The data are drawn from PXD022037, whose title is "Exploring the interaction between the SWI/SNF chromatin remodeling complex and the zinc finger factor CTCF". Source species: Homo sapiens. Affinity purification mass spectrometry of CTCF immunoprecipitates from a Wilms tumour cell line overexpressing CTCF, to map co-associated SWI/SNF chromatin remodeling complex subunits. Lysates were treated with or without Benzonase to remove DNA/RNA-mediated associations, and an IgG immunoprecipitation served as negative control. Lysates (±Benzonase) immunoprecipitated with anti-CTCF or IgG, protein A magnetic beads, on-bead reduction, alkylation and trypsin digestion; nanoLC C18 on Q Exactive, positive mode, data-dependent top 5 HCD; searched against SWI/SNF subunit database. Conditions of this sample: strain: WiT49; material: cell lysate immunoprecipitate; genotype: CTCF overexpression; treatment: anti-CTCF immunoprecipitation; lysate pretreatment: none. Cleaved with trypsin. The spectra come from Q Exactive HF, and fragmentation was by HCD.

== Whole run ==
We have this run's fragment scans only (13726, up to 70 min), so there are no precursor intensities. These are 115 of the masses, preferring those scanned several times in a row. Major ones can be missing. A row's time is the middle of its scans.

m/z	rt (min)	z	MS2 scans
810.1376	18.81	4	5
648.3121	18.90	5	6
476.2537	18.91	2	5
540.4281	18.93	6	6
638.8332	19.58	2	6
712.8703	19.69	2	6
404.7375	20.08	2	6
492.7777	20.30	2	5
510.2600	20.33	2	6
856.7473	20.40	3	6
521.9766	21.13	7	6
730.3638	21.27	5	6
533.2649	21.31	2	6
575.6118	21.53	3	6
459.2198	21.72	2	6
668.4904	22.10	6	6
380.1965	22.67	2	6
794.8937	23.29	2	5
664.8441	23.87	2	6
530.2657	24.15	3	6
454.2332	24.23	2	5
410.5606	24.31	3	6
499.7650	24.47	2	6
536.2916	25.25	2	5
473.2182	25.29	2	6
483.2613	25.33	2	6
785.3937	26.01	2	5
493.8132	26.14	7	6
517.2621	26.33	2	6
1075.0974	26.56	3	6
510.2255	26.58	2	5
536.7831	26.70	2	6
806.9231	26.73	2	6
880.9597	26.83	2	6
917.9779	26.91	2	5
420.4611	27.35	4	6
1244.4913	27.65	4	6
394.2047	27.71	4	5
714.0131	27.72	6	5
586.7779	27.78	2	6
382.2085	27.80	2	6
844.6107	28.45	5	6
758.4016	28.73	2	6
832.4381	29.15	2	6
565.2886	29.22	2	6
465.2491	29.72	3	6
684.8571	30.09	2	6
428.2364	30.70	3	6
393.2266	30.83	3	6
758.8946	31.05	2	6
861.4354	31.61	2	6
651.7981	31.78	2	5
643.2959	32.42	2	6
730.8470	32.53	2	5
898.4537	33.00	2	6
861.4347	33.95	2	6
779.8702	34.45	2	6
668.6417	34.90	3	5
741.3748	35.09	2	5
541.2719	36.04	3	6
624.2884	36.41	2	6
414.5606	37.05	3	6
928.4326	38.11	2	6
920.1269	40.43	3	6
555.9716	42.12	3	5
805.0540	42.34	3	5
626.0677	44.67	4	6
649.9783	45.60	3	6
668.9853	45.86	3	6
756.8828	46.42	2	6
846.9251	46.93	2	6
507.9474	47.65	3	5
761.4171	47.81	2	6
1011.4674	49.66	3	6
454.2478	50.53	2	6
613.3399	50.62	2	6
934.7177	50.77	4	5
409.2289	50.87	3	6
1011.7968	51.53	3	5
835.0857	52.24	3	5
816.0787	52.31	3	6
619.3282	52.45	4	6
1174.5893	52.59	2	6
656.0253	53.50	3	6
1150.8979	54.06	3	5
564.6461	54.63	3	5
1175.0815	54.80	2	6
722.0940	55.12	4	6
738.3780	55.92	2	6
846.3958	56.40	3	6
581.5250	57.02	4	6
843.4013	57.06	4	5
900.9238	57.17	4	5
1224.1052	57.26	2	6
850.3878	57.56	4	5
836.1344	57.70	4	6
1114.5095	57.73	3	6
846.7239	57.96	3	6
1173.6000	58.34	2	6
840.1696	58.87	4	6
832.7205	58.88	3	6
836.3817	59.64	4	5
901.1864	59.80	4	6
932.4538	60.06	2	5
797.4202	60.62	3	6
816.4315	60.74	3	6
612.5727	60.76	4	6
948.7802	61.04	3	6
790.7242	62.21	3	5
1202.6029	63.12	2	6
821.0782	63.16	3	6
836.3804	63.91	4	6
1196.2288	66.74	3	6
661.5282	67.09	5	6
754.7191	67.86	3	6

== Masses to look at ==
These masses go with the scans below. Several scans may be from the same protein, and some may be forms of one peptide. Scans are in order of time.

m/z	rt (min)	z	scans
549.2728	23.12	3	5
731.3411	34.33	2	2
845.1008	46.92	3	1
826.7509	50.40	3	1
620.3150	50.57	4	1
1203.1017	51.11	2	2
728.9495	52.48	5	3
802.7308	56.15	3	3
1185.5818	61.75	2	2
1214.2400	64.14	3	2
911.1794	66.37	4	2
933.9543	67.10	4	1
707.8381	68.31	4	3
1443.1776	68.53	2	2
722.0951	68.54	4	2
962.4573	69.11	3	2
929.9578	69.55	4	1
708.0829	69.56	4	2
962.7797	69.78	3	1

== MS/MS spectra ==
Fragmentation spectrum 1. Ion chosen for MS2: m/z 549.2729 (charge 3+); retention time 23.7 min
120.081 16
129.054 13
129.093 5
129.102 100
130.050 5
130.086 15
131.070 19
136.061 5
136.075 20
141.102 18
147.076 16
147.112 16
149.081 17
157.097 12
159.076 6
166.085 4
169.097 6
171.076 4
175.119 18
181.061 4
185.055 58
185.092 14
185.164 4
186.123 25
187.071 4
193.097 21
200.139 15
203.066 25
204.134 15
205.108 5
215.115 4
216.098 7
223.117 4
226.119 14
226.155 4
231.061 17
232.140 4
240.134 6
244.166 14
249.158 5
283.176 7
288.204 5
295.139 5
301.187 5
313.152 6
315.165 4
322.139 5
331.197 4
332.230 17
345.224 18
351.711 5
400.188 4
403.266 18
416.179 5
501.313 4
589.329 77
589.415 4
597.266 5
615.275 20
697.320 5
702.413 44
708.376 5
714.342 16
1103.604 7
Fragment matches: [(129.102, "y1-18"), (589.329, "y5"), (702.413, "y6"), (203.066, "a2"), (615.275, "internal-PSQSTN"), (403.266, "y3"), (231.061, "b2"), (332.230, "y2"), (147.112, "y1"), (130.086, "y1-17"), (1103.604, "y10"), (313.152, "internal-PSQ"), (351.711, "y6^2"), (708.376, "y13^2"), (295.139, "internal-PSQ-18"), (315.165, "internal-TNV")]
Match: DDPSQSTNVLGEAK[+57.0215]K
Match confidence: 0.75
Source protein: Immunoglobulin G-binding protein A (spa, P38507, Staphylococcus aureus), a common contaminant, if the peptide is right

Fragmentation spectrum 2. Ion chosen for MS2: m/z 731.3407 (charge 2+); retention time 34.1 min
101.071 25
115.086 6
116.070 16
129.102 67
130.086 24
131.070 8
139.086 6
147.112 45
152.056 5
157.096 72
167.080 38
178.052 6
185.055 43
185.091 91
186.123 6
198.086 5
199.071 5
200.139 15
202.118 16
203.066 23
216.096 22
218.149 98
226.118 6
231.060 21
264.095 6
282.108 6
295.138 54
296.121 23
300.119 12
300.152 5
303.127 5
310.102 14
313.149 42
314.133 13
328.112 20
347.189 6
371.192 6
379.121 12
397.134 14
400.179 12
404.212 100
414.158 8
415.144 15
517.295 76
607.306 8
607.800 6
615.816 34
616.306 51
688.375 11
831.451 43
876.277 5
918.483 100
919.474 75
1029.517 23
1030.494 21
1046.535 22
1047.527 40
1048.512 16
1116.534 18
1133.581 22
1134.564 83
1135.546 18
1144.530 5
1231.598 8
Fragment matches: [(404.212, "y4"), (918.483, "y9"), (218.149, "y2"), (185.091, "internal-PS"), (1134.564, "y11"), (517.295, "y5"), (157.096, "internal-PS-28"), (129.102, "y1-18"), (616.306, "y12^2"), (147.112, "y1"), (831.451, "y8"), (1047.527, "y10"), (167.080, "internal-PS-18"), (130.086, "y1-17"), (1029.517, "y10-18"), (296.121, "internal-PSQ[+0.9840]-18"), (203.066, "a2"), (216.096, "internal-TN"), (1030.494, "y10-17"), (231.060, "b2"), (328.112, "b3"), (200.139, "y2-18"), (415.144, "b4"), (310.102, "b3-18"), (397.134, "b4-18"), (314.133, "internal-PSQ[+0.9840]"), (300.119, "a3"), (1231.598, "y12"), (607.306, "y12-18^2"), (371.192, "internal-LGEA"), (347.189, "y3"), (607.800, "y12-17^2"), (303.127, "internal-STN"), (198.086, "internal-TN-18"), (300.152, "internal-LGE")]
Match: DDPSQ[+0.9840]STNVLGEAK
Match confidence: 0.85
Other candidates: DDPSQSTN[+0.9840]VLGEAK (0.05)
Source protein: Immunoglobulin G-binding protein A (spa, P38507, Staphylococcus aureus), a common contaminant

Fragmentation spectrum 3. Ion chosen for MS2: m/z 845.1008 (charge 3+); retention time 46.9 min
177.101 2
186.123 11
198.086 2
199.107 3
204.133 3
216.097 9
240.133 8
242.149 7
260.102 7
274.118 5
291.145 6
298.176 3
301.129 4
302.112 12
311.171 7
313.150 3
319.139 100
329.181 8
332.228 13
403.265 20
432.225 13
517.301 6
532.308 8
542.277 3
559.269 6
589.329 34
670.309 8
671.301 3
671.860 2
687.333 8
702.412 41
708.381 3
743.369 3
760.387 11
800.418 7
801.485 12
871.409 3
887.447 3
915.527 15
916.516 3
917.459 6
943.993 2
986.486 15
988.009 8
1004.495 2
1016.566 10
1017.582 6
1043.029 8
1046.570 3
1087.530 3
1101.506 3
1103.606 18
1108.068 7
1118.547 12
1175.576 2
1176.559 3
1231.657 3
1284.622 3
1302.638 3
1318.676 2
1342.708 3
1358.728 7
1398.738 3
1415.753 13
Fragment matches: [(319.139, "b3"), (702.412, "y6"), (589.329, "y5"), (403.265, "y3"), (1103.606, "y10"), (915.527, "y8"), (986.486, "b9-17"), (332.228, "y2"), (1415.753, "y13"), (432.225, "b4"), (1118.547, "b10"), (302.112, "b3-17"), (801.485, "y7"), (760.387, "b7"), (186.123, "y1-18"), (1016.566, "y9"), (216.097, "internal-QS"), (532.308, "y4"), (1043.029, "y19-17^2"), (329.181, "internal-IQS"), (1108.068, "y20^2"), (311.171, "internal-IQS-18"), (242.149, "internal-IQ"), (291.145, "a3"), (301.129, "b3-18"), (743.369, "b7-17"), (313.150, "internal-PSQ"), (542.277, "b5-18"), (1284.622, "b12-18"), (708.381, "y13^2"), (1398.738, "y13-17"), (204.133, "y1"), (1231.657, "y11"), (1101.506, "b10-17"), (1302.638, "b12"), (887.447, "y16^2"), (943.993, "y17^2"), (1318.676, "y12"), (198.086, "internal-QS-18")]
Match: NGFIQSLKDDPSQSTNVLGEAKK[+57.0215]
Match confidence: 0.60
Other candidates: NGFIQSLKDDPSQSTNVLGEAK[+57.0215]K (0.10)
Source protein: Immunoglobulin G-binding protein A (spa, P38507, Staphylococcus aureus), a common contaminant, if the peptide is right

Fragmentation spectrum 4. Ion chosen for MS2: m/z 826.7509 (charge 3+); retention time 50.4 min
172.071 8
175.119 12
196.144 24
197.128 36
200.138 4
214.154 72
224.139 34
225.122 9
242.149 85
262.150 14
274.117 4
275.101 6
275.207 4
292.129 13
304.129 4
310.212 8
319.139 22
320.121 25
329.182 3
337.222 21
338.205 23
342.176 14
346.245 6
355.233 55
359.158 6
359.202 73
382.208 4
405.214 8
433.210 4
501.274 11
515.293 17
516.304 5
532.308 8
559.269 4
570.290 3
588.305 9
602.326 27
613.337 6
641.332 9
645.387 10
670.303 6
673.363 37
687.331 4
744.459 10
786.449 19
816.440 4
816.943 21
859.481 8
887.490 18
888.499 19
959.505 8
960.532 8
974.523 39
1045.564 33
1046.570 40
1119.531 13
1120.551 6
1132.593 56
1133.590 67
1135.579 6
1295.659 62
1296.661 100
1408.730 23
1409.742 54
Fragment matches: [(320.121, "b3"), (292.129, "a3"), (1119.531, "b10"), (645.387, "y6"), (744.459, "y7"), (588.305, "y11^2"), (859.481, "y8"), (405.214, "a4"), (959.505, "y18^2"), (960.532, "y9"), (532.308, "y5"), (346.245, "y3"), (275.207, "y2"), (433.210, "b4")]
Match: N[+0.9840]GFIQSLKDDPSQSTN[+0.9840]VLGEAKK
Match confidence: 0.70
Other candidates: NGFIQ[+0.9840]SLKDDPSQSTN[+0.9840]VLGEAKK (0.15)
Source protein: Immunoglobulin G-binding protein A (spa, P38507, Staphylococcus aureus), a common contaminant

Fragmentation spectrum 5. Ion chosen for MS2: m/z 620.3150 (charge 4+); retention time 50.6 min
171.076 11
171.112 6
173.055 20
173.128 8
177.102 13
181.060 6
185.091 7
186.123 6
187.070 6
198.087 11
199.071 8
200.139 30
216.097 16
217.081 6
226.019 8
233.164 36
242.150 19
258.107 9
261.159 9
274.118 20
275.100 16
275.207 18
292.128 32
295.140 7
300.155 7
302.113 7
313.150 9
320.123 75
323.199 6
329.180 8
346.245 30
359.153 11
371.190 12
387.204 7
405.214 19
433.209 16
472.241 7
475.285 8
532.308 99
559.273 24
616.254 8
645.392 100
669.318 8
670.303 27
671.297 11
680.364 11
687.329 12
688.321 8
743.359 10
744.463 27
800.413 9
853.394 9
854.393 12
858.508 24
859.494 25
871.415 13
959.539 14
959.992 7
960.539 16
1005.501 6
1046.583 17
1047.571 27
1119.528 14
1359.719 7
Fragment matches: [(645.392, "y6"), (532.308, "y5"), (320.123, "b3"), (233.164, "internal-FI-28"), (292.128, "a3"), (346.245, "y3"), (200.139, "internal-AK"), (744.463, "y7"), (1047.571, "y10"), (859.494, "y8"), (173.055, "b2"), (405.214, "a4"), (242.150, "internal-IQ"), (275.207, "y2"), (216.097, "internal-QS"), (433.209, "b4"), (960.539, "y9"), (1119.528, "b10"), (371.190, "internal-LGEA"), (359.153, "internal-KDD"), (198.087, "internal-QS-18"), (680.364, "y13^2"), (743.359, "b7-18"), (313.150, "internal-PSQ"), (261.159, "internal-FI"), (258.107, "internal-GEA"), (475.285, "y4"), (329.180, "internal-IQS"), (199.071, "internal-TN[+0.9840]-18"), (616.254, "internal-PSQSTN[+0.9840]"), (1359.719, "y13"), (472.241, "internal-LKDD"), (185.091, "internal-PS"), (300.155, "internal-LGE"), (302.113, "b3-18"), (295.140, "internal-PSQ-18"), (323.199, "y6^2"), (217.081, "internal-TN[+0.9840]"), (171.112, "internal-LG"), (187.070, "internal-GE")]
Match: N[+0.9840]GFIQSLKDDPSQSTN[+0.9840]VLGEAKK
Match confidence: 0.80
Other candidates: N[+0.9840]GFIQSLKDDPSQ[+0.9840]STNVLGEAKK (0.15)
Source protein: Immunoglobulin G-binding protein A (spa, P38507, Staphylococcus aureus), a common contaminant

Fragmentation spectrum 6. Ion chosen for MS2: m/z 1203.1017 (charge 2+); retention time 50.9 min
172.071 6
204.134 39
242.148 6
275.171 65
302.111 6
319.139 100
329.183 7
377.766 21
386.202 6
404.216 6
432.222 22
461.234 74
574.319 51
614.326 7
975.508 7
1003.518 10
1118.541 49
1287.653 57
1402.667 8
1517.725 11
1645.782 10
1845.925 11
Fragment matches: none
Match: none found

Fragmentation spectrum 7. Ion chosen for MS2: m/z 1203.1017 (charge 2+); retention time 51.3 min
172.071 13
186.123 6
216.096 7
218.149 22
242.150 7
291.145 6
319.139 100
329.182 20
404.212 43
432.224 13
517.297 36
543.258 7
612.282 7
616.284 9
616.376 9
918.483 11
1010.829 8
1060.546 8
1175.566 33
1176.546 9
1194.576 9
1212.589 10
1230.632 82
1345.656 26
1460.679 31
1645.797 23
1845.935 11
Compared with scan 2, the neutral mass is about 943.52 Da heavier. Shared peaks include that scan's y2, y4, y5 and y9.
Fragment matches: [(319.139, "b3"), (1230.632, "y12"), (404.212, "y4"), (517.297, "y5"), (1175.566, "b10"), (1460.679, "y14"), (1345.656, "y13"), (1645.797, "y15"), (218.149, "y2"), (329.182, "y3-18"), (172.071, "b2"), (432.224, "b4"), (1845.935, "y17"), (918.483, "y9"), (1194.576, "prec-17^2"), (1060.546, "b9"), (242.150, "internal-IQ"), (543.258, "b5-17"), (216.096, "internal-QS"), (291.145, "a3")]
Match: NGFIQSLK[+57.0215]DDPSQSTNVLGEAK
Match confidence: 0.75
Source protein: Immunoglobulin G-binding protein A (spa, P38507, Staphylococcus aureus), a common contaminant, if the peptide is right

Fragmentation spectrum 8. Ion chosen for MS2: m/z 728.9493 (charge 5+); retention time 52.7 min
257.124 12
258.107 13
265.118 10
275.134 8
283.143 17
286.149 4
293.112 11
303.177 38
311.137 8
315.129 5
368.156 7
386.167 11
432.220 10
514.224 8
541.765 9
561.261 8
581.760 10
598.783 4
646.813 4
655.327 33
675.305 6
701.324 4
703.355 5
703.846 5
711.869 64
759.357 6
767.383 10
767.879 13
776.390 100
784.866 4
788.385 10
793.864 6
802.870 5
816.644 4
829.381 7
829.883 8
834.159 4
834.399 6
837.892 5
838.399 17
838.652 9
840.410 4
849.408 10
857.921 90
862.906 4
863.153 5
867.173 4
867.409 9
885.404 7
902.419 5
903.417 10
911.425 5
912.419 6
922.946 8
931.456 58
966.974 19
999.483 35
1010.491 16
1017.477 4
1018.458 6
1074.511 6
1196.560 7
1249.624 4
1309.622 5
Fragment matches: none
Match: unassigned

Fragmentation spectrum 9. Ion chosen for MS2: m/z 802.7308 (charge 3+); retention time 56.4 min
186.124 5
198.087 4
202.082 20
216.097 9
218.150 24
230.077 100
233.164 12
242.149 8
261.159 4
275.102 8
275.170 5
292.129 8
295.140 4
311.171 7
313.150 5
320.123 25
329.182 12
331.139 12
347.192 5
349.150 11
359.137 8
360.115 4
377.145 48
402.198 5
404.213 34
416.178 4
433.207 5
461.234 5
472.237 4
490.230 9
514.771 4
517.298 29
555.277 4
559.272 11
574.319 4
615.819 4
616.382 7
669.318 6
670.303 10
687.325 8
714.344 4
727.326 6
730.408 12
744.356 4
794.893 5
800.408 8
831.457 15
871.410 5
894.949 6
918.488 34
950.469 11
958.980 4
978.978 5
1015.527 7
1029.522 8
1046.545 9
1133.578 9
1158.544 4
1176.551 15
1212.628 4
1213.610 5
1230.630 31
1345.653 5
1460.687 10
Fragment matches: none
Match: no confident match

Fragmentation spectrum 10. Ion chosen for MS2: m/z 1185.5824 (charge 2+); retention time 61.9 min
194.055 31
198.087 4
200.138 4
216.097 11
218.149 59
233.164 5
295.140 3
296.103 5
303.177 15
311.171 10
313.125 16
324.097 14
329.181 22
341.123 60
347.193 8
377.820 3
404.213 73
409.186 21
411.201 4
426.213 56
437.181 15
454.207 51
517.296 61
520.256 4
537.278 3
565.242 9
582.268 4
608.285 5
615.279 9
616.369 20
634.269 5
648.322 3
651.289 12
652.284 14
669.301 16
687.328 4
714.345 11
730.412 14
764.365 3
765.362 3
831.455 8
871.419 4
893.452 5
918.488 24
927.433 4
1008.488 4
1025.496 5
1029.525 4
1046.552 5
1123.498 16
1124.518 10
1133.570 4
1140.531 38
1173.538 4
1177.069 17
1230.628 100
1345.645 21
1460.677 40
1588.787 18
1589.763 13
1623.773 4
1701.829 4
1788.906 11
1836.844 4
Fragment matches: none
Match: unknown

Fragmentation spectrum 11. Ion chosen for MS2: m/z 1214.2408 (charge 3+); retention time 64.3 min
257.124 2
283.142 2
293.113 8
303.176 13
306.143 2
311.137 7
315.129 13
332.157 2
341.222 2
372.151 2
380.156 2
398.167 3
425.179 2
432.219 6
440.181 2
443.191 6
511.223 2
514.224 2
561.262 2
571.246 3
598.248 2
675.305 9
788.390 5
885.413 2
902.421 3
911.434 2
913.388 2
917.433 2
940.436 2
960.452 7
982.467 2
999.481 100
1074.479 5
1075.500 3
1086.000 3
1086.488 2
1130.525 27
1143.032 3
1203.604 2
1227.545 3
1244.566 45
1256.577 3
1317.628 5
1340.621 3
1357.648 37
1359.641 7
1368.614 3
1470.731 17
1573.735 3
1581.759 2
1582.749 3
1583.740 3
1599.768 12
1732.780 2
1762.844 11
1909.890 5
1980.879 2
Fragment matches: [(999.481, "y8"), (1244.566, "y10"), (1357.648, "y11"), (1130.525, "y9"), (1470.731, "y12"), (315.129, "b3"), (303.176, "y2"), (1599.768, "y13"), (1762.844, "y14"), (675.305, "y5"), (293.113, "internal-YE"), (311.137, "internal-FY"), (960.452, "b8"), (443.191, "b4"), (432.219, "y3"), (788.390, "y6"), (1909.890, "y15"), (1317.628, "b11"), (1227.545, "y10-17"), (1583.740, "y13-17 13C"), (1340.621, "y11-17"), (902.421, "y7"), (571.246, "b5"), (1582.749, "y13-17"), (1573.735, "b13"), (1086.000, "b18^2"), (1581.759, "y13-18"), (372.151, "internal-DQQ"), (982.467, "y8-17"), (885.413, "y7-17"), (561.262, "y4"), (440.181, "internal-FYE"), (283.142, "internal-FY-28"), (425.179, "b4-18"), (306.143, "internal-SAF"), (257.124, "internal-QQ")]
Match: [+57.0215]-ADAQQNKFNKDQQSAFYEILNMPNLNEEQR
Match confidence: 0.70
Source protein: Immunoglobulin G-binding protein A (spa, P38507, Staphylococcus aureus), a common contaminant, if the peptide is right

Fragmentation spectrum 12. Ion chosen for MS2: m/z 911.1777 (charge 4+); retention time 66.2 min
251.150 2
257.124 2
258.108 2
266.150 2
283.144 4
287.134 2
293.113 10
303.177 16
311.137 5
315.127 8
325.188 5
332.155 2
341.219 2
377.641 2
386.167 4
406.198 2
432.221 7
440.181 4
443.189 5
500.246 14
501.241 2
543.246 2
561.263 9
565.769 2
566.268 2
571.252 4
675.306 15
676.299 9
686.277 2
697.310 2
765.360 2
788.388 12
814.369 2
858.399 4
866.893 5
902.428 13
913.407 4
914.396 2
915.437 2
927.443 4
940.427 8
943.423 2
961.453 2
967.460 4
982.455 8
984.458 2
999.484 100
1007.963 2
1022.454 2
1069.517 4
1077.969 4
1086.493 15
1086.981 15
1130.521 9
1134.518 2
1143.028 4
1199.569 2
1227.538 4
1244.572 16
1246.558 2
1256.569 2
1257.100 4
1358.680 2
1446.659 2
Fragment matches: [(999.484, "y8"), (303.177, "y2"), (1244.572, "y10"), (1086.493, "b18^2"), (675.306, "y5"), (500.246, "y8^2"), (902.428, "y7"), (788.388, "y6"), (293.113, "internal-YE"), (561.263, "y4"), (1130.521, "y9"), (982.455, "y8-17"), (315.127, "internal-DAQ"), (940.427, "b16^2"), (432.221, "y3"), (443.189, "internal-DAQQ"), (866.893, "b15^2"), (325.188, "internal-PNL"), (311.137, "internal-FY"), (1143.028, "b19^2"), (1077.969, "b18-17^2"), (440.181, "internal-FYE"), (386.167, "b4"), (1227.538, "y10-17"), (283.144, "internal-FY-28"), (943.423, "b8-18"), (1134.518, "b19-17^2"), (566.268, "y9^2 13C"), (1199.569, "b20^2"), (406.198, "internal-YEI"), (257.124, "internal-QQ"), (1446.659, "b12"), (814.369, "b7"), (287.134, "internal-QSA"), (258.108, "b3"), (543.246, "y4-18"), (565.769, "y9^2"), (341.219, "internal-ILN")]
Match: ADAQQNK[+58.0055]FNKDQQSAFYEILNMPNLNEEQR
Match confidence: 0.60
Source protein: Immunoglobulin G-binding protein A (spa, P38507, Staphylococcus aureus), a common contaminant, if the peptide is right

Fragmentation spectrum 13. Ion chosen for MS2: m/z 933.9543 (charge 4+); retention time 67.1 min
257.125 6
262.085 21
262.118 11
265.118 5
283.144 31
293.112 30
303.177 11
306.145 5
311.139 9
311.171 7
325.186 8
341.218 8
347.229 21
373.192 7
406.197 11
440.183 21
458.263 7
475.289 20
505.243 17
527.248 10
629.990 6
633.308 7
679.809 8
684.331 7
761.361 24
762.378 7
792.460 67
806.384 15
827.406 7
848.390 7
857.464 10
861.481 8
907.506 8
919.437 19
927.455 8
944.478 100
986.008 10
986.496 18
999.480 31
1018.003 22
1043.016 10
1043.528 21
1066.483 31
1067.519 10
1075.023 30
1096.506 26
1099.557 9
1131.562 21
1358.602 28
Fragment matches: [(944.478, "y16^2"), (792.460, "y7"), (283.144, "internal-FY-28"), (1066.483, "b9"), (293.112, "internal-YE"), (1075.023, "y18^2"), (1358.602, "b11"), (761.361, "b6"), (1018.003, "y17^2"), (347.229, "y3"), (440.183, "internal-FYE"), (262.085, "internal-NM[+15.9949]"), (1131.562, "y19^2"), (475.289, "y4"), (919.437, "b8"), (505.243, "b4"), (262.118, "b2"), (406.197, "internal-YEI"), (1043.016, "y18-64^2"), (986.008, "y17-64^2"), (311.139, "internal-FY"), (341.218, "internal-ILN"), (679.809, "b11^2"), (325.186, "internal-PNL"), (633.308, "b5"), (458.263, "y4-17"), (848.390, "b7"), (373.192, "b3-17"), (629.990, "y16^3"), (257.125, "internal-QQ"), (306.145, "internal-SAF"), (265.118, "internal-YE-28")]
Match: FNKDQQSAFYEILNM[+15.9949]PNLNEEQRN[+0.9840]GFIQSLK
Match confidence: 0.80
Other candidates: FNKDQQSAFYEILNM[+15.9949]PN[+0.9840]LNEEQRNGFIQSLK (0.05); FNKDQQSAFYEILNM[+15.9949]PNLN[+0.9840]EEQRNGFIQSLK (0.05)
Source protein: Immunoglobulin G-binding protein A (spa, P38507, Staphylococcus aureus), a common contaminant

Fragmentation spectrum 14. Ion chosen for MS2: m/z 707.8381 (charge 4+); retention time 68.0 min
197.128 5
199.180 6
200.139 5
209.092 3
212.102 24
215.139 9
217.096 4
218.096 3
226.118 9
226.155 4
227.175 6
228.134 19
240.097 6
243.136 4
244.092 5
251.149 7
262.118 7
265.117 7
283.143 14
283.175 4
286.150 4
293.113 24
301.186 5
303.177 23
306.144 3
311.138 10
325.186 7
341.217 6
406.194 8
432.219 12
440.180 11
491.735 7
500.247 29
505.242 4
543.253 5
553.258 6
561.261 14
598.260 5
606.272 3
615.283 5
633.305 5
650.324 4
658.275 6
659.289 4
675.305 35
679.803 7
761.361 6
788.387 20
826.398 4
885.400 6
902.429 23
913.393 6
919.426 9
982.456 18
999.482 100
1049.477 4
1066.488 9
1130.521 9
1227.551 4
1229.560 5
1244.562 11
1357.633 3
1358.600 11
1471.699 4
Fragment matches: [(999.482, "y8"), (675.305, "y5"), (500.247, "y8^2"), (212.102, "internal-PN"), (293.113, "internal-YE"), (902.429, "y7"), (303.177, "y2"), (788.387, "y6"), (228.134, "internal-LN"), (982.456, "y8-17"), (283.143, "internal-FY-28"), (561.261, "y4"), (432.219, "y3"), (1358.600, "b11"), (440.180, "internal-FYE"), (1244.562, "y10"), (311.138, "internal-FY"), (919.426, "b8"), (1130.521, "y9"), (1066.488, "b9"), (406.194, "internal-YEI"), (491.735, "y8-17^2"), (265.117, "internal-YE-28"), (679.803, "b11^2"), (262.118, "b2"), (325.186, "internal-PNL"), (658.275, "y5-17"), (341.217, "internal-ILN"), (199.180, "internal-IL-28"), (227.175, "internal-IL"), (885.400, "y7-17"), (761.361, "b6"), (200.139, "internal-LN-28"), (244.092, "internal-DQ"), (1229.560, "b10"), (615.283, "b10^2"), (633.305, "b5"), (543.253, "y4-18"), (1049.477, "b9-17"), (505.242, "b4"), (1471.699, "b12"), (1227.551, "y10-17"), (286.150, "y2-17"), (1357.633, "y11"), (306.144, "internal-SAF"), (606.272, "b10-18^2")]
Match: FNKDQQSAFYEILNMPNLNEEQR
Match confidence: 0.99
Source protein: Immunoglobulin G-binding protein A (spa, P38507, Staphylococcus aureus), a common contaminant

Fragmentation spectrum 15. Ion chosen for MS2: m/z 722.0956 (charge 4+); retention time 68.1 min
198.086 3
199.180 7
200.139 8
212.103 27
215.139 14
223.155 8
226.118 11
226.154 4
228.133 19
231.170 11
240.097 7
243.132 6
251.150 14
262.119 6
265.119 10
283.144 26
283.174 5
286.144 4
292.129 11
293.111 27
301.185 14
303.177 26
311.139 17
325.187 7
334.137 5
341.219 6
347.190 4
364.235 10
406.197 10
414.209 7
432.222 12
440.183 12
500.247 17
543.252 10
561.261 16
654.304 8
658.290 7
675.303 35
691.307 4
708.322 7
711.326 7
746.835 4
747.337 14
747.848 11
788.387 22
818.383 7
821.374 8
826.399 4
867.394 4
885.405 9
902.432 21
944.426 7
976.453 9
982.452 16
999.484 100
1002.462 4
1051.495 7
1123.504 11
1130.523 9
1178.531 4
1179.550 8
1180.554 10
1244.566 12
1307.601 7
Fragment matches: [(999.484, "y8"), (675.303, "y5"), (212.103, "internal-PN"), (293.111, "internal-YE"), (283.144, "internal-FY-28"), (303.177, "y2"), (788.387, "y6"), (902.432, "y7"), (228.133, "internal-LN"), (500.247, "y8^2"), (311.139, "internal-FY"), (982.452, "y8-17"), (561.261, "y4"), (215.139, "internal-EI-28"), (1244.566, "y10"), (432.222, "y3"), (440.183, "internal-FYE"), (1123.504, "b9"), (265.119, "internal-YE-28"), (406.197, "internal-YEI"), (543.252, "y4-18"), (976.453, "b8"), (885.405, "y7-17"), (1130.523, "y9"), (200.139, "internal-LN-28"), (818.383, "b6"), (414.209, "y3-18"), (325.187, "internal-PNL"), (341.219, "internal-ILN"), (243.132, "internal-EI")]
Match: [+57.0215]-FNKDQQSAFYEILNMPNLNEEQR
Match confidence: 0.35
Other candidates: FNK[+57.0215]DQQSAFYEILNMPNLNEEQR (0.30); FNKD[+57.0215]QQSAFYEILNMPNLNEEQR (0.10)
Source protein: Immunoglobulin G-binding protein A (spa, P38507, Staphylococcus aureus), a common contaminant, if the peptide is right

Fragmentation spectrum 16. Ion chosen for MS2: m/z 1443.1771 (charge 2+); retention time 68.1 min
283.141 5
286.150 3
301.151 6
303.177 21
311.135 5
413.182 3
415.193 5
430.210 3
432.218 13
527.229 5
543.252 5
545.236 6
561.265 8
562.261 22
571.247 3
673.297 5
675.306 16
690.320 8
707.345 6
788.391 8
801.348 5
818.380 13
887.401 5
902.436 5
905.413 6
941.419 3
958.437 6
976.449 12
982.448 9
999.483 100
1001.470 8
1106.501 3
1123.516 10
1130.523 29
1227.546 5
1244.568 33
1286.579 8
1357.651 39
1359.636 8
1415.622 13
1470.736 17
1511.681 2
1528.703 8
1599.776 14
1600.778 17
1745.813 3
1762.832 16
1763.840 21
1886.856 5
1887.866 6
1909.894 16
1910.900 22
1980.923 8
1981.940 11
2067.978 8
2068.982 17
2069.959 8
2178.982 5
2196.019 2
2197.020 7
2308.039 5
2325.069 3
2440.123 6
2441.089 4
Compared with scan 14, this peptide measures about 57.02 Da heavier. Recurring here: that scan's y4, y5, y6, y7, y8, y9, y10 and y11. Shifted by that mass: scan 14's b4 to 562.261, b5 to 690.320, b6 to 818.380, b8 to 976.449, b9 to 1123.516.
Fragment matches: [(999.483, "y8"), (1357.651, "y11"), (1244.568, "y10"), (1130.523, "y9"), (562.261, "b4"), (1910.900, "y15 13C"), (303.177, "y2"), (1763.840, "y14 13C"), (1600.778, "y13 13C"), (1470.736, "y12"), (2068.982, "y17 13C"), (1762.832, "y14"), (1909.894, "y15"), (675.306, "y5"), (1599.776, "y13"), (818.380, "b6"), (432.218, "y3"), (1415.622, "b11"), (976.449, "b8"), (1123.516, "b9"), (982.448, "y8-17"), (690.320, "b5"), (1528.703, "b12"), (2067.978, "y17"), (561.265, "y4"), (1286.579, "b10"), (788.391, "y6"), (905.413, "b7"), (1887.866, "b15 13C"), (545.236, "b4-17"), (958.437, "b8-18"), (415.193, "y3-17"), (887.401, "b7-18"), (673.297, "b5-17"), (801.348, "b6-17"), (902.436, "y7"), (1886.856, "b15"), (1227.546, "y10-17"), (543.252, "y4-18"), (286.150, "y2-17"), (1745.813, "y14-17"), (1106.501, "b9-17"), (430.210, "b3-17"), (1511.681, "b12-17"), (2196.019, "y18")]
Match: [+57.0215]-FNKDQQSAFYEILNMPNLNEEQR
Match confidence: 0.75
Source protein: Immunoglobulin G-binding protein A (spa, P38507, Staphylococcus aureus), a common contaminant, if the peptide is right

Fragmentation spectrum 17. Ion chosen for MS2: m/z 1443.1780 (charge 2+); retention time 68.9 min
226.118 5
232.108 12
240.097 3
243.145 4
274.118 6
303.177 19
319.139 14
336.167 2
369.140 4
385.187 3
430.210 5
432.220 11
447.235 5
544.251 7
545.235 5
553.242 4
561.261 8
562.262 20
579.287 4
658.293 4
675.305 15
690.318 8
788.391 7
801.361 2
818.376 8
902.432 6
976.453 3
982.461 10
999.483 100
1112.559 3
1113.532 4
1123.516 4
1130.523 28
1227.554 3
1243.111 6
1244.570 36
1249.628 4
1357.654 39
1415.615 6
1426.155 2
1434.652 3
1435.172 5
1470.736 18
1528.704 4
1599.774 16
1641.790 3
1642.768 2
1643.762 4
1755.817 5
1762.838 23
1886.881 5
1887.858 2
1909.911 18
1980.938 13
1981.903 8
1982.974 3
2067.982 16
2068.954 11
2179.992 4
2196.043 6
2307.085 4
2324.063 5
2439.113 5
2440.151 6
Compared with scan 14, the neutral mass is about 57.02 Da heavier. Recurring here: scan 14's y4, y5, y6, y7, y8, y9, y10 and y11. Moved by the same mass: scan 14's b2 to 319.139, b4 to 562.262, b5 to 690.318, b6 to 818.376, b8 to 976.453.
Fragment matches: [(999.483, "y8"), (1357.654, "y11"), (1244.570, "y10"), (1130.523, "y9"), (1762.838, "y14"), (562.262, "b4"), (303.177, "y2"), (1909.911, "y15"), (1470.736, "y12"), (1599.774, "y13"), (2067.982, "y17"), (675.305, "y5"), (319.139, "b2"), (1980.938, "y16"), (432.220, "y3"), (982.461, "y8-17"), (561.261, "y4"), (690.318, "b5"), (818.376, "b6"), (788.391, "y6"), (544.251, "b4-18"), (2196.043, "y18"), (1415.615, "b11"), (902.432, "y7"), (1886.881, "b15"), (2439.113, "y20"), (545.235, "b4-17"), (447.235, "b3"), (1755.817, "b14"), (430.210, "b3-17"), (1528.704, "b12"), (2307.085, "b19-18"), (243.145, "internal-NK"), (1123.516, "b9"), (1434.652, "prec-17^2"), (976.453, "b8"), (1641.790, "b13"), (801.361, "b6-17")]
Match: [+57.0215]-FNKDQQSAFYEILNMPNLNEEQR
Match confidence: 0.70
Source protein: Immunoglobulin G-binding protein A (spa, P38507, Staphylococcus aureus), a common contaminant, if the peptide is right

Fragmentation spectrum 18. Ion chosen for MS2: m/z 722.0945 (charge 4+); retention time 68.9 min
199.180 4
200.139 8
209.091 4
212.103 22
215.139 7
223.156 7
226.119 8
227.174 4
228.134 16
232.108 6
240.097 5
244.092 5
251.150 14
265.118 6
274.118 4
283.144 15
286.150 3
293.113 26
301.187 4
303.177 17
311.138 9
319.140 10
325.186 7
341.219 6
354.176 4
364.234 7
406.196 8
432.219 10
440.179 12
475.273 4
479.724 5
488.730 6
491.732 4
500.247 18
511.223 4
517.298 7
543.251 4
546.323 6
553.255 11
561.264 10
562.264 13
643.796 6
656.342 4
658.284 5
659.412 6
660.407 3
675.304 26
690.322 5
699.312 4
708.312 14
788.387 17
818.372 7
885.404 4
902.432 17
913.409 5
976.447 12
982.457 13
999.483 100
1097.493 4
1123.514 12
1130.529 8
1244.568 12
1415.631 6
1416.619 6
Against scan 14, the neutral mass is about 57.03 Da heavier. Recurring here: scan 14's y4, y5, y6, y7, y8, y8^2, y9 and y10. Shifted by that mass: that scan's b2 to 319.140, b4 to 562.264, b5 to 690.322, b6 to 818.372, b8 to 976.447.
Fragment matches: [(999.483, "y8"), (293.113, "internal-YE"), (675.304, "y5"), (212.103, "internal-PN"), (500.247, "y8^2"), (902.432, "y7"), (788.387, "y6"), (303.177, "y2"), (228.134, "internal-LN"), (283.144, "internal-FY-28"), (708.312, "b11^2"), (562.264, "b4"), (982.457, "y8-17"), (1244.568, "y10"), (976.447, "b8"), (440.179, "internal-FYE"), (1123.514, "b9"), (553.255, "b9-18^2"), (432.219, "y3"), (319.140, "b2"), (561.264, "y4"), (311.138, "internal-FY"), (1130.529, "y9"), (406.196, "internal-YEI"), (200.139, "internal-LN-28"), (325.186, "internal-PNL"), (818.372, "b6"), (488.730, "b8^2"), (265.118, "internal-YE-28"), (1415.631, "b11"), (643.796, "b10^2"), (341.219, "internal-ILN"), (658.284, "y5-17"), (479.724, "b8-18^2"), (690.322, "b5"), (244.092, "internal-DQ"), (885.404, "y7-17"), (543.251, "y4-18"), (491.732, "y8-17^2"), (199.180, "internal-IL-28"), (699.312, "b11-18^2"), (227.174, "internal-IL"), (286.150, "y2-17")]
Match: [+57.0215]-FNKDQQSAFYEILNMPNLNEEQR
Match confidence: 0.70
Source protein: Immunoglobulin G-binding protein A (spa, P38507, Staphylococcus aureus), a common contaminant, if the peptide is right

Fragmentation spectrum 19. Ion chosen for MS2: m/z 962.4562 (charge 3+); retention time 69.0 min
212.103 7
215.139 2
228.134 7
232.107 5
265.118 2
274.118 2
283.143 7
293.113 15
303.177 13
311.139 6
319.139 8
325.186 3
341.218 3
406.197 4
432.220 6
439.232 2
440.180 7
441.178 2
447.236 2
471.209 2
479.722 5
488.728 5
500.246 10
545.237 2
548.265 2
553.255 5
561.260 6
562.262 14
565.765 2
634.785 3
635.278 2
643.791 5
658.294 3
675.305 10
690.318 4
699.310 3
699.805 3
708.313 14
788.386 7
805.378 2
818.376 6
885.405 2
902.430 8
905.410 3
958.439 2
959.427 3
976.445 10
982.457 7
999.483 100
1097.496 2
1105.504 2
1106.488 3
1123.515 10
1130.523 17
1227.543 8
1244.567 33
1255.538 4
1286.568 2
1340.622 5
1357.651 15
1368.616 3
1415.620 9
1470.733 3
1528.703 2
Against scan 14, the neutral mass is about 57.02 Da heavier. Shared peaks include scan 14's y5, y6, y7, y8, y8^2, y9, y10 and y11. Moved by the same mass: scan 14's b2 to 319.139, b4 to 562.262, b5 to 690.318, b6 to 818.376, b8 to 976.445.
Fragment matches: [(999.483, "y8"), (1244.567, "y10"), (1130.523, "y9"), (1357.651, "y11"), (293.113, "internal-YE"), (708.313, "b11^2"), (562.262, "b4"), (303.177, "y2"), (1123.515, "b9"), (675.305, "y5"), (976.445, "b8"), (500.246, "y8^2"), (1415.620, "b11"), (902.430, "y7"), (1227.543, "y10-17"), (319.139, "b2"), (283.143, "internal-FY-28"), (440.180, "internal-FYE"), (788.386, "y6"), (212.103, "internal-PN"), (982.457, "y8-17"), (228.134, "internal-LN"), (432.220, "y3"), (311.139, "internal-FY"), (818.376, "b6"), (561.260, "y4"), (488.728, "b8^2"), (479.722, "b8-18^2"), (553.255, "b9-18^2"), (1340.622, "y11-17"), (643.791, "b10^2"), (690.318, "b5"), (406.197, "internal-YEI"), (1106.488, "b9-17"), (325.186, "internal-PNL"), (959.427, "b8-17"), (1470.733, "y12"), (699.805, "b11-17^2"), (699.310, "b11-18^2"), (341.218, "internal-ILN"), (905.410, "b7"), (634.785, "b10-18^2"), (958.439, "b8-18"), (1105.504, "b9-18"), (447.236, "b3"), (265.118, "internal-YE-28"), (439.232, "internal-PNLN"), (1286.568, "b10"), (565.765, "y9^2"), (1528.703, "b12"), (885.405, "y7-17"), (545.237, "b4-17"), (635.278, "b10-17^2")]
Match: [+57.0215]-FNKDQQSAFYEILNMPNLNEEQR
Match confidence: 0.70
Source protein: Immunoglobulin G-binding protein A (spa, P38507, Staphylococcus aureus), a common contaminant, if the peptide is right

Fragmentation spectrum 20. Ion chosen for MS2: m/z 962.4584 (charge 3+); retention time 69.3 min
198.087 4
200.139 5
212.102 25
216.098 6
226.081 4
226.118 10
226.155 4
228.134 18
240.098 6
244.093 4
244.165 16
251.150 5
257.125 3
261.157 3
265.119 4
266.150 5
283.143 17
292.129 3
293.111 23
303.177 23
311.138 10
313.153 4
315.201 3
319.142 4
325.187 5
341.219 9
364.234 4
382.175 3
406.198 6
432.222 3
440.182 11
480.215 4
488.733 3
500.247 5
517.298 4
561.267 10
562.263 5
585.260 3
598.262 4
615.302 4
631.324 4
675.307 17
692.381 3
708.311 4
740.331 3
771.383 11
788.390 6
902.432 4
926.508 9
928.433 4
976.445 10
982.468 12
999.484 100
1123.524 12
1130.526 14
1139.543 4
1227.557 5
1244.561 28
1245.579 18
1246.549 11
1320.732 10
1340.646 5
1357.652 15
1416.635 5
Against scan 14, the neutral mass is about 57.03 Da heavier. Shared peaks include that scan's y5, y6, y7, y8, y8^2, y9, y10 and y11. Shifted by that mass, divided by the ion's charge: scan 14's b2 to 319.142, b4 to 562.263, b8 to 976.445, b9 to 1123.524, b11^2 to 708.311.
Fragment matches: [(999.484, "y8"), (1244.561, "y10"), (212.102, "internal-PN"), (293.111, "internal-YE"), (303.177, "y2"), (228.134, "internal-LN"), (675.307, "y5"), (283.143, "internal-FY-28"), (1357.652, "y11"), (1130.526, "y9"), (1123.524, "b9"), (982.468, "y8-17"), (440.182, "internal-FYE"), (311.138, "internal-FY"), (561.267, "y4"), (976.445, "b8"), (341.219, "internal-ILN"), (216.098, "internal-QS"), (406.198, "internal-YEI"), (788.390, "y6"), (562.263, "b4"), (1227.557, "b20^2"), (200.139, "internal-LN-28"), (325.187, "internal-PNL"), (500.247, "y8^2"), (1340.646, "y11-17"), (244.093, "internal-DQ"), (319.142, "b2"), (902.432, "y7"), (265.119, "internal-YE-28"), (480.215, "b8-17^2"), (198.087, "internal-QS-18"), (708.311, "b11^2"), (432.222, "y3"), (257.125, "internal-QQ"), (382.175, "internal-AFY"), (488.733, "b8^2")]
Match: [+57.0215]-FNKDQQSAFYEILNMPNLNEEQR
Match confidence: 0.70
Source protein: Immunoglobulin G-binding protein A (spa, P38507, Staphylococcus aureus), a common contaminant, if the peptide is right

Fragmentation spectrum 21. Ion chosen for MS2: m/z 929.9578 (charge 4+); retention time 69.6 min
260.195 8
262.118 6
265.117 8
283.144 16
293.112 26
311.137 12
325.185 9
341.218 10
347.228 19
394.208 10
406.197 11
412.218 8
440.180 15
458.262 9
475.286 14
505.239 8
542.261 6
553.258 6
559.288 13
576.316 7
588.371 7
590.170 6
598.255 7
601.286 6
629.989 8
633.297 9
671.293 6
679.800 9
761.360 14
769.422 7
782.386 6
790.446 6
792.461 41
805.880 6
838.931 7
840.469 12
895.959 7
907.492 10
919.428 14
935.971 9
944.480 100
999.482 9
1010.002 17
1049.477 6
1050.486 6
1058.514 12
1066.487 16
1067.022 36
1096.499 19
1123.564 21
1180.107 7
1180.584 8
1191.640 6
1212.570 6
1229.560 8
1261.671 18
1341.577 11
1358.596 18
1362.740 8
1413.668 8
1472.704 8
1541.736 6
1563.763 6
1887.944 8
Relative to scan 14, this peptide measures about 888.48 Da heavier. Shared peaks include that scan's b4, b5, b6, b8, b9, b10, b11 and b11^2. Shifted by that mass, divided by the ion's charge: that scan's y2 to 1191.640 (y10 here), y5 to 1563.763 (y13 here), y8 to 1887.944 (y16 here), y8^2 to 944.480 (y16^2 here).
Fragment matches: [(944.480, "y16^2"), (792.461, "y7"), (1067.022, "y18^2"), (293.112, "internal-YE"), (1123.564, "y19^2"), (347.228, "y3"), (1358.596, "b11"), (1010.002, "y17^2"), (1066.487, "b9"), (283.144, "internal-FY-28"), (440.180, "internal-FYE"), (475.286, "y4"), (761.360, "b6"), (919.428, "b8"), (1058.514, "y18-17^2"), (311.137, "internal-FY"), (1341.577, "b11-17"), (406.197, "internal-YEI"), (341.218, "internal-ILN"), (907.492, "y8"), (633.297, "b5"), (679.800, "b11^2"), (458.262, "y4-17"), (935.971, "y16-17^2"), (325.185, "internal-PNL"), (1229.560, "b10"), (505.239, "b4"), (265.117, "internal-YE-28"), (629.989, "y16^3"), (1887.944, "y16"), (260.195, "y2"), (1180.107, "y20^2"), (895.959, "y15^2"), (838.931, "y14^2"), (588.371, "y5"), (671.293, "b11-17^2"), (1191.640, "y10"), (262.118, "b2"), (782.386, "y13^2"), (1050.486, "b9-17 13C"), (1049.477, "b9-17"), (1563.763, "y13")]
Match: FNKDQQSAFYEILNMPNLNEEQRN[+0.9840]GFIQSLK
Match confidence: 0.98
Source protein: Immunoglobulin G-binding protein A (spa, P38507, Staphylococcus aureus), a common contaminant

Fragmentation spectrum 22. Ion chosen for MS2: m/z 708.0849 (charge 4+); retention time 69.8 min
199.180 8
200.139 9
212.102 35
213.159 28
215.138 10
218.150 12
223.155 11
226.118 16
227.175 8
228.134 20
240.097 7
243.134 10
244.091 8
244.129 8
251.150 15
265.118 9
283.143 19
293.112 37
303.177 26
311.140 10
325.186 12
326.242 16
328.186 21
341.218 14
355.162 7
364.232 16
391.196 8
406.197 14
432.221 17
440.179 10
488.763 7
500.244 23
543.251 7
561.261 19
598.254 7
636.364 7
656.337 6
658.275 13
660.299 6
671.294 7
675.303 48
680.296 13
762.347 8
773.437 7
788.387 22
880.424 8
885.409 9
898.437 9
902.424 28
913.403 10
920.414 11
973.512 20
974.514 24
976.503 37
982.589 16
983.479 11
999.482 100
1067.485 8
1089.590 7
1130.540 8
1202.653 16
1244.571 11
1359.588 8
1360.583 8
Compared with scan 14, this peptide measures about 0.99 Da heavier. The peaks in common include scan 14's y4, y5, y6, y7, y8, y8^2, y9 and y10. Shifted by that mass, divided by the ion's charge: scan 14's b6 to 762.347, b8 to 920.414, b9 to 1067.485, b11 to 1359.588, b11^2 to 680.296.
Fragment matches: [(999.482, "y8"), (675.303, "y5"), (902.424, "y7"), (303.177, "y2"), (500.244, "y8^2"), (788.387, "y6"), (561.261, "y4"), (432.221, "y3"), (341.218, "internal-ILN"), (406.197, "internal-YEI"), (680.296, "b11^2"), (658.275, "y5-17"), (325.186, "internal-PNL"), (920.414, "b8"), (1244.571, "y10"), (440.179, "internal-FYE"), (885.409, "y7-17"), (1360.583, "b11 13C"), (1359.588, "b11"), (1130.540, "y9"), (1067.485, "b9"), (762.347, "b6"), (391.196, "b3"), (543.251, "y4-18"), (671.294, "b11-18^2")]
Match: FN[+0.9840]KDQQSAFYEILNMPNLNEEQR
Match confidence: 0.80
Other candidates: FNKDQ[+0.9840]QSAFYEILNMPNLNEEQR (0.05); FNKDQQ[+0.9840]SAFYEILNMPNLNEEQR (0.05)
Source protein: Immunoglobulin G-binding protein A (spa, P38507, Staphylococcus aureus), a common contaminant

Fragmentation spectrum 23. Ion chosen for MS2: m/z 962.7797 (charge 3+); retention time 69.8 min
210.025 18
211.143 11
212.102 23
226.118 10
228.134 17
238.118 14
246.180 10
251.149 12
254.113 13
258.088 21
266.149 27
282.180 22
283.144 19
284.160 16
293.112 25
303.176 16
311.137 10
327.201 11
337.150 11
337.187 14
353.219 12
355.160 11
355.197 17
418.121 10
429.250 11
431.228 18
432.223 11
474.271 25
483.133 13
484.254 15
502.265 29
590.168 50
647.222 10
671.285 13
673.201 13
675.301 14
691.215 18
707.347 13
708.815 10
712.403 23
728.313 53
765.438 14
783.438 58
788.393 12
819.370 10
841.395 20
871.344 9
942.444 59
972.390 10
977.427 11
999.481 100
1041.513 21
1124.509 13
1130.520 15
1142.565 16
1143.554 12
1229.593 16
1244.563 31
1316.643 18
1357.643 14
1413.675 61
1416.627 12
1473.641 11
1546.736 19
Compared with scan 14, this peptide measures about 57.99 Da heavier. Recurring here: that scan's y2, y3, y5, y6, y8, y9, y10 and y11. Moved by the same mass, divided by the ion's charge: that scan's b6 to 819.370, b8 to 977.427, b11^2 to 708.815.
Fragment matches: [(999.481, "y8"), (1244.563, "y10"), (303.176, "y2"), (1130.520, "y9"), (1357.643, "y11"), (675.301, "y5"), (1124.509, "b9"), (788.393, "y6"), (1416.627, "b11"), (432.223, "y3"), (337.150, "b5-18^2"), (977.427, "b8"), (708.815, "b11^2"), (819.370, "b6")]
Match: FNK[+58.0055]DQQSAFYEILNMPNLNEEQR
Match confidence: 0.65
Source protein: Immunoglobulin G-binding protein A (spa, P38507, Staphylococcus aureus), a common contaminant, if the peptide is right

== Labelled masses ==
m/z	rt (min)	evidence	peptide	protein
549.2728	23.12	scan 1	DDPSQSTNVLGEAK[+57.0215]K (uncertain)	spa of Staphylococcus aureus, a contaminant, if the peptide is right
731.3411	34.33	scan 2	DDPSQ[+0.9840]STNVLGEAK (site uncertain)	spa of Staphylococcus aureus, a contaminant
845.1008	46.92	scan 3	NGFIQSLKDDPSQSTNVLGEAKK[+57.0215] (uncertain)	spa of Staphylococcus aureus, a contaminant, if the peptide is right
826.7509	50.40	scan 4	N[+0.9840]GFIQSLKDDPSQSTN[+0.9840]VLGEAKK (site uncertain)	spa of Staphylococcus aureus, a contaminant
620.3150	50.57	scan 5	N[+0.9840]GFIQSLKDDPSQSTN[+0.9840]VLGEAKK (site uncertain)	spa of Staphylococcus aureus, a contaminant
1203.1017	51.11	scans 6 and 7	NGFIQSLK[+57.0215]DDPSQSTNVLGEAK (uncertain)	spa of Staphylococcus aureus, a contaminant, if the peptide is right
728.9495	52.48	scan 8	no label	-
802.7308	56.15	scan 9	no label	-
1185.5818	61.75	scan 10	no label	-
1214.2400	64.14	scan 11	[+57.0215]-ADAQQNKFNKDQQSAFYEILNMPNLNEEQR (uncertain)	spa of Staphylococcus aureus, a contaminant, if the peptide is right
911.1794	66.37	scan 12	ADAQQNK[+58.0055]FNKDQQSAFYEILNMPNLNEEQR (uncertain)	spa of Staphylococcus aureus, a contaminant, if the peptide is right
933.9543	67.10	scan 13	FNKDQQSAFYEILNM[+15.9949]PNLNEEQRN[+0.9840]GFIQSLK (site uncertain)	spa of Staphylococcus aureus, a contaminant
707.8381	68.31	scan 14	FNKDQQSAFYEILNMPNLNEEQR	spa of Staphylococcus aureus, a contaminant
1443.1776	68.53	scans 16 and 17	[+57.0215]-FNKDQQSAFYEILNMPNLNEEQR (uncertain)	spa of Staphylococcus aureus, a contaminant, if the peptide is right
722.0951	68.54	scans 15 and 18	[+57.0215]-FNKDQQSAFYEILNMPNLNEEQR (uncertain)	spa of Staphylococcus aureus, a contaminant, if the peptide is right
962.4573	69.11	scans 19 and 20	[+57.0215]-FNKDQQSAFYEILNMPNLNEEQR (uncertain)	spa of Staphylococcus aureus, a contaminant, if the peptide is right
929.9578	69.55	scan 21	FNKDQQSAFYEILNMPNLNEEQRN[+0.9840]GFIQSLK	spa of Staphylococcus aureus, a contaminant
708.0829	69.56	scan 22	FN[+0.9840]KDQQSAFYEILNMPNLNEEQR (site uncertain)	spa of Staphylococcus aureus, a contaminant
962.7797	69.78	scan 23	FNK[+58.0055]DQQSAFYEILNMPNLNEEQR (uncertain)	spa of Staphylococcus aureus, a contaminant, if the peptide is right

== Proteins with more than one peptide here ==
- Scans 2, 4, 5, 13, 14, 21 and 22: 4 peptides of Immunoglobulin G-binding protein A (spa, P38507, Staphylococcus aureus), a common contaminant. These scans cover residues 100-145 of its 508 residues. Scans 1, 3, 7, 11, 12, 15, 16, 17, 18, 19, 20 and 23 may belong here too.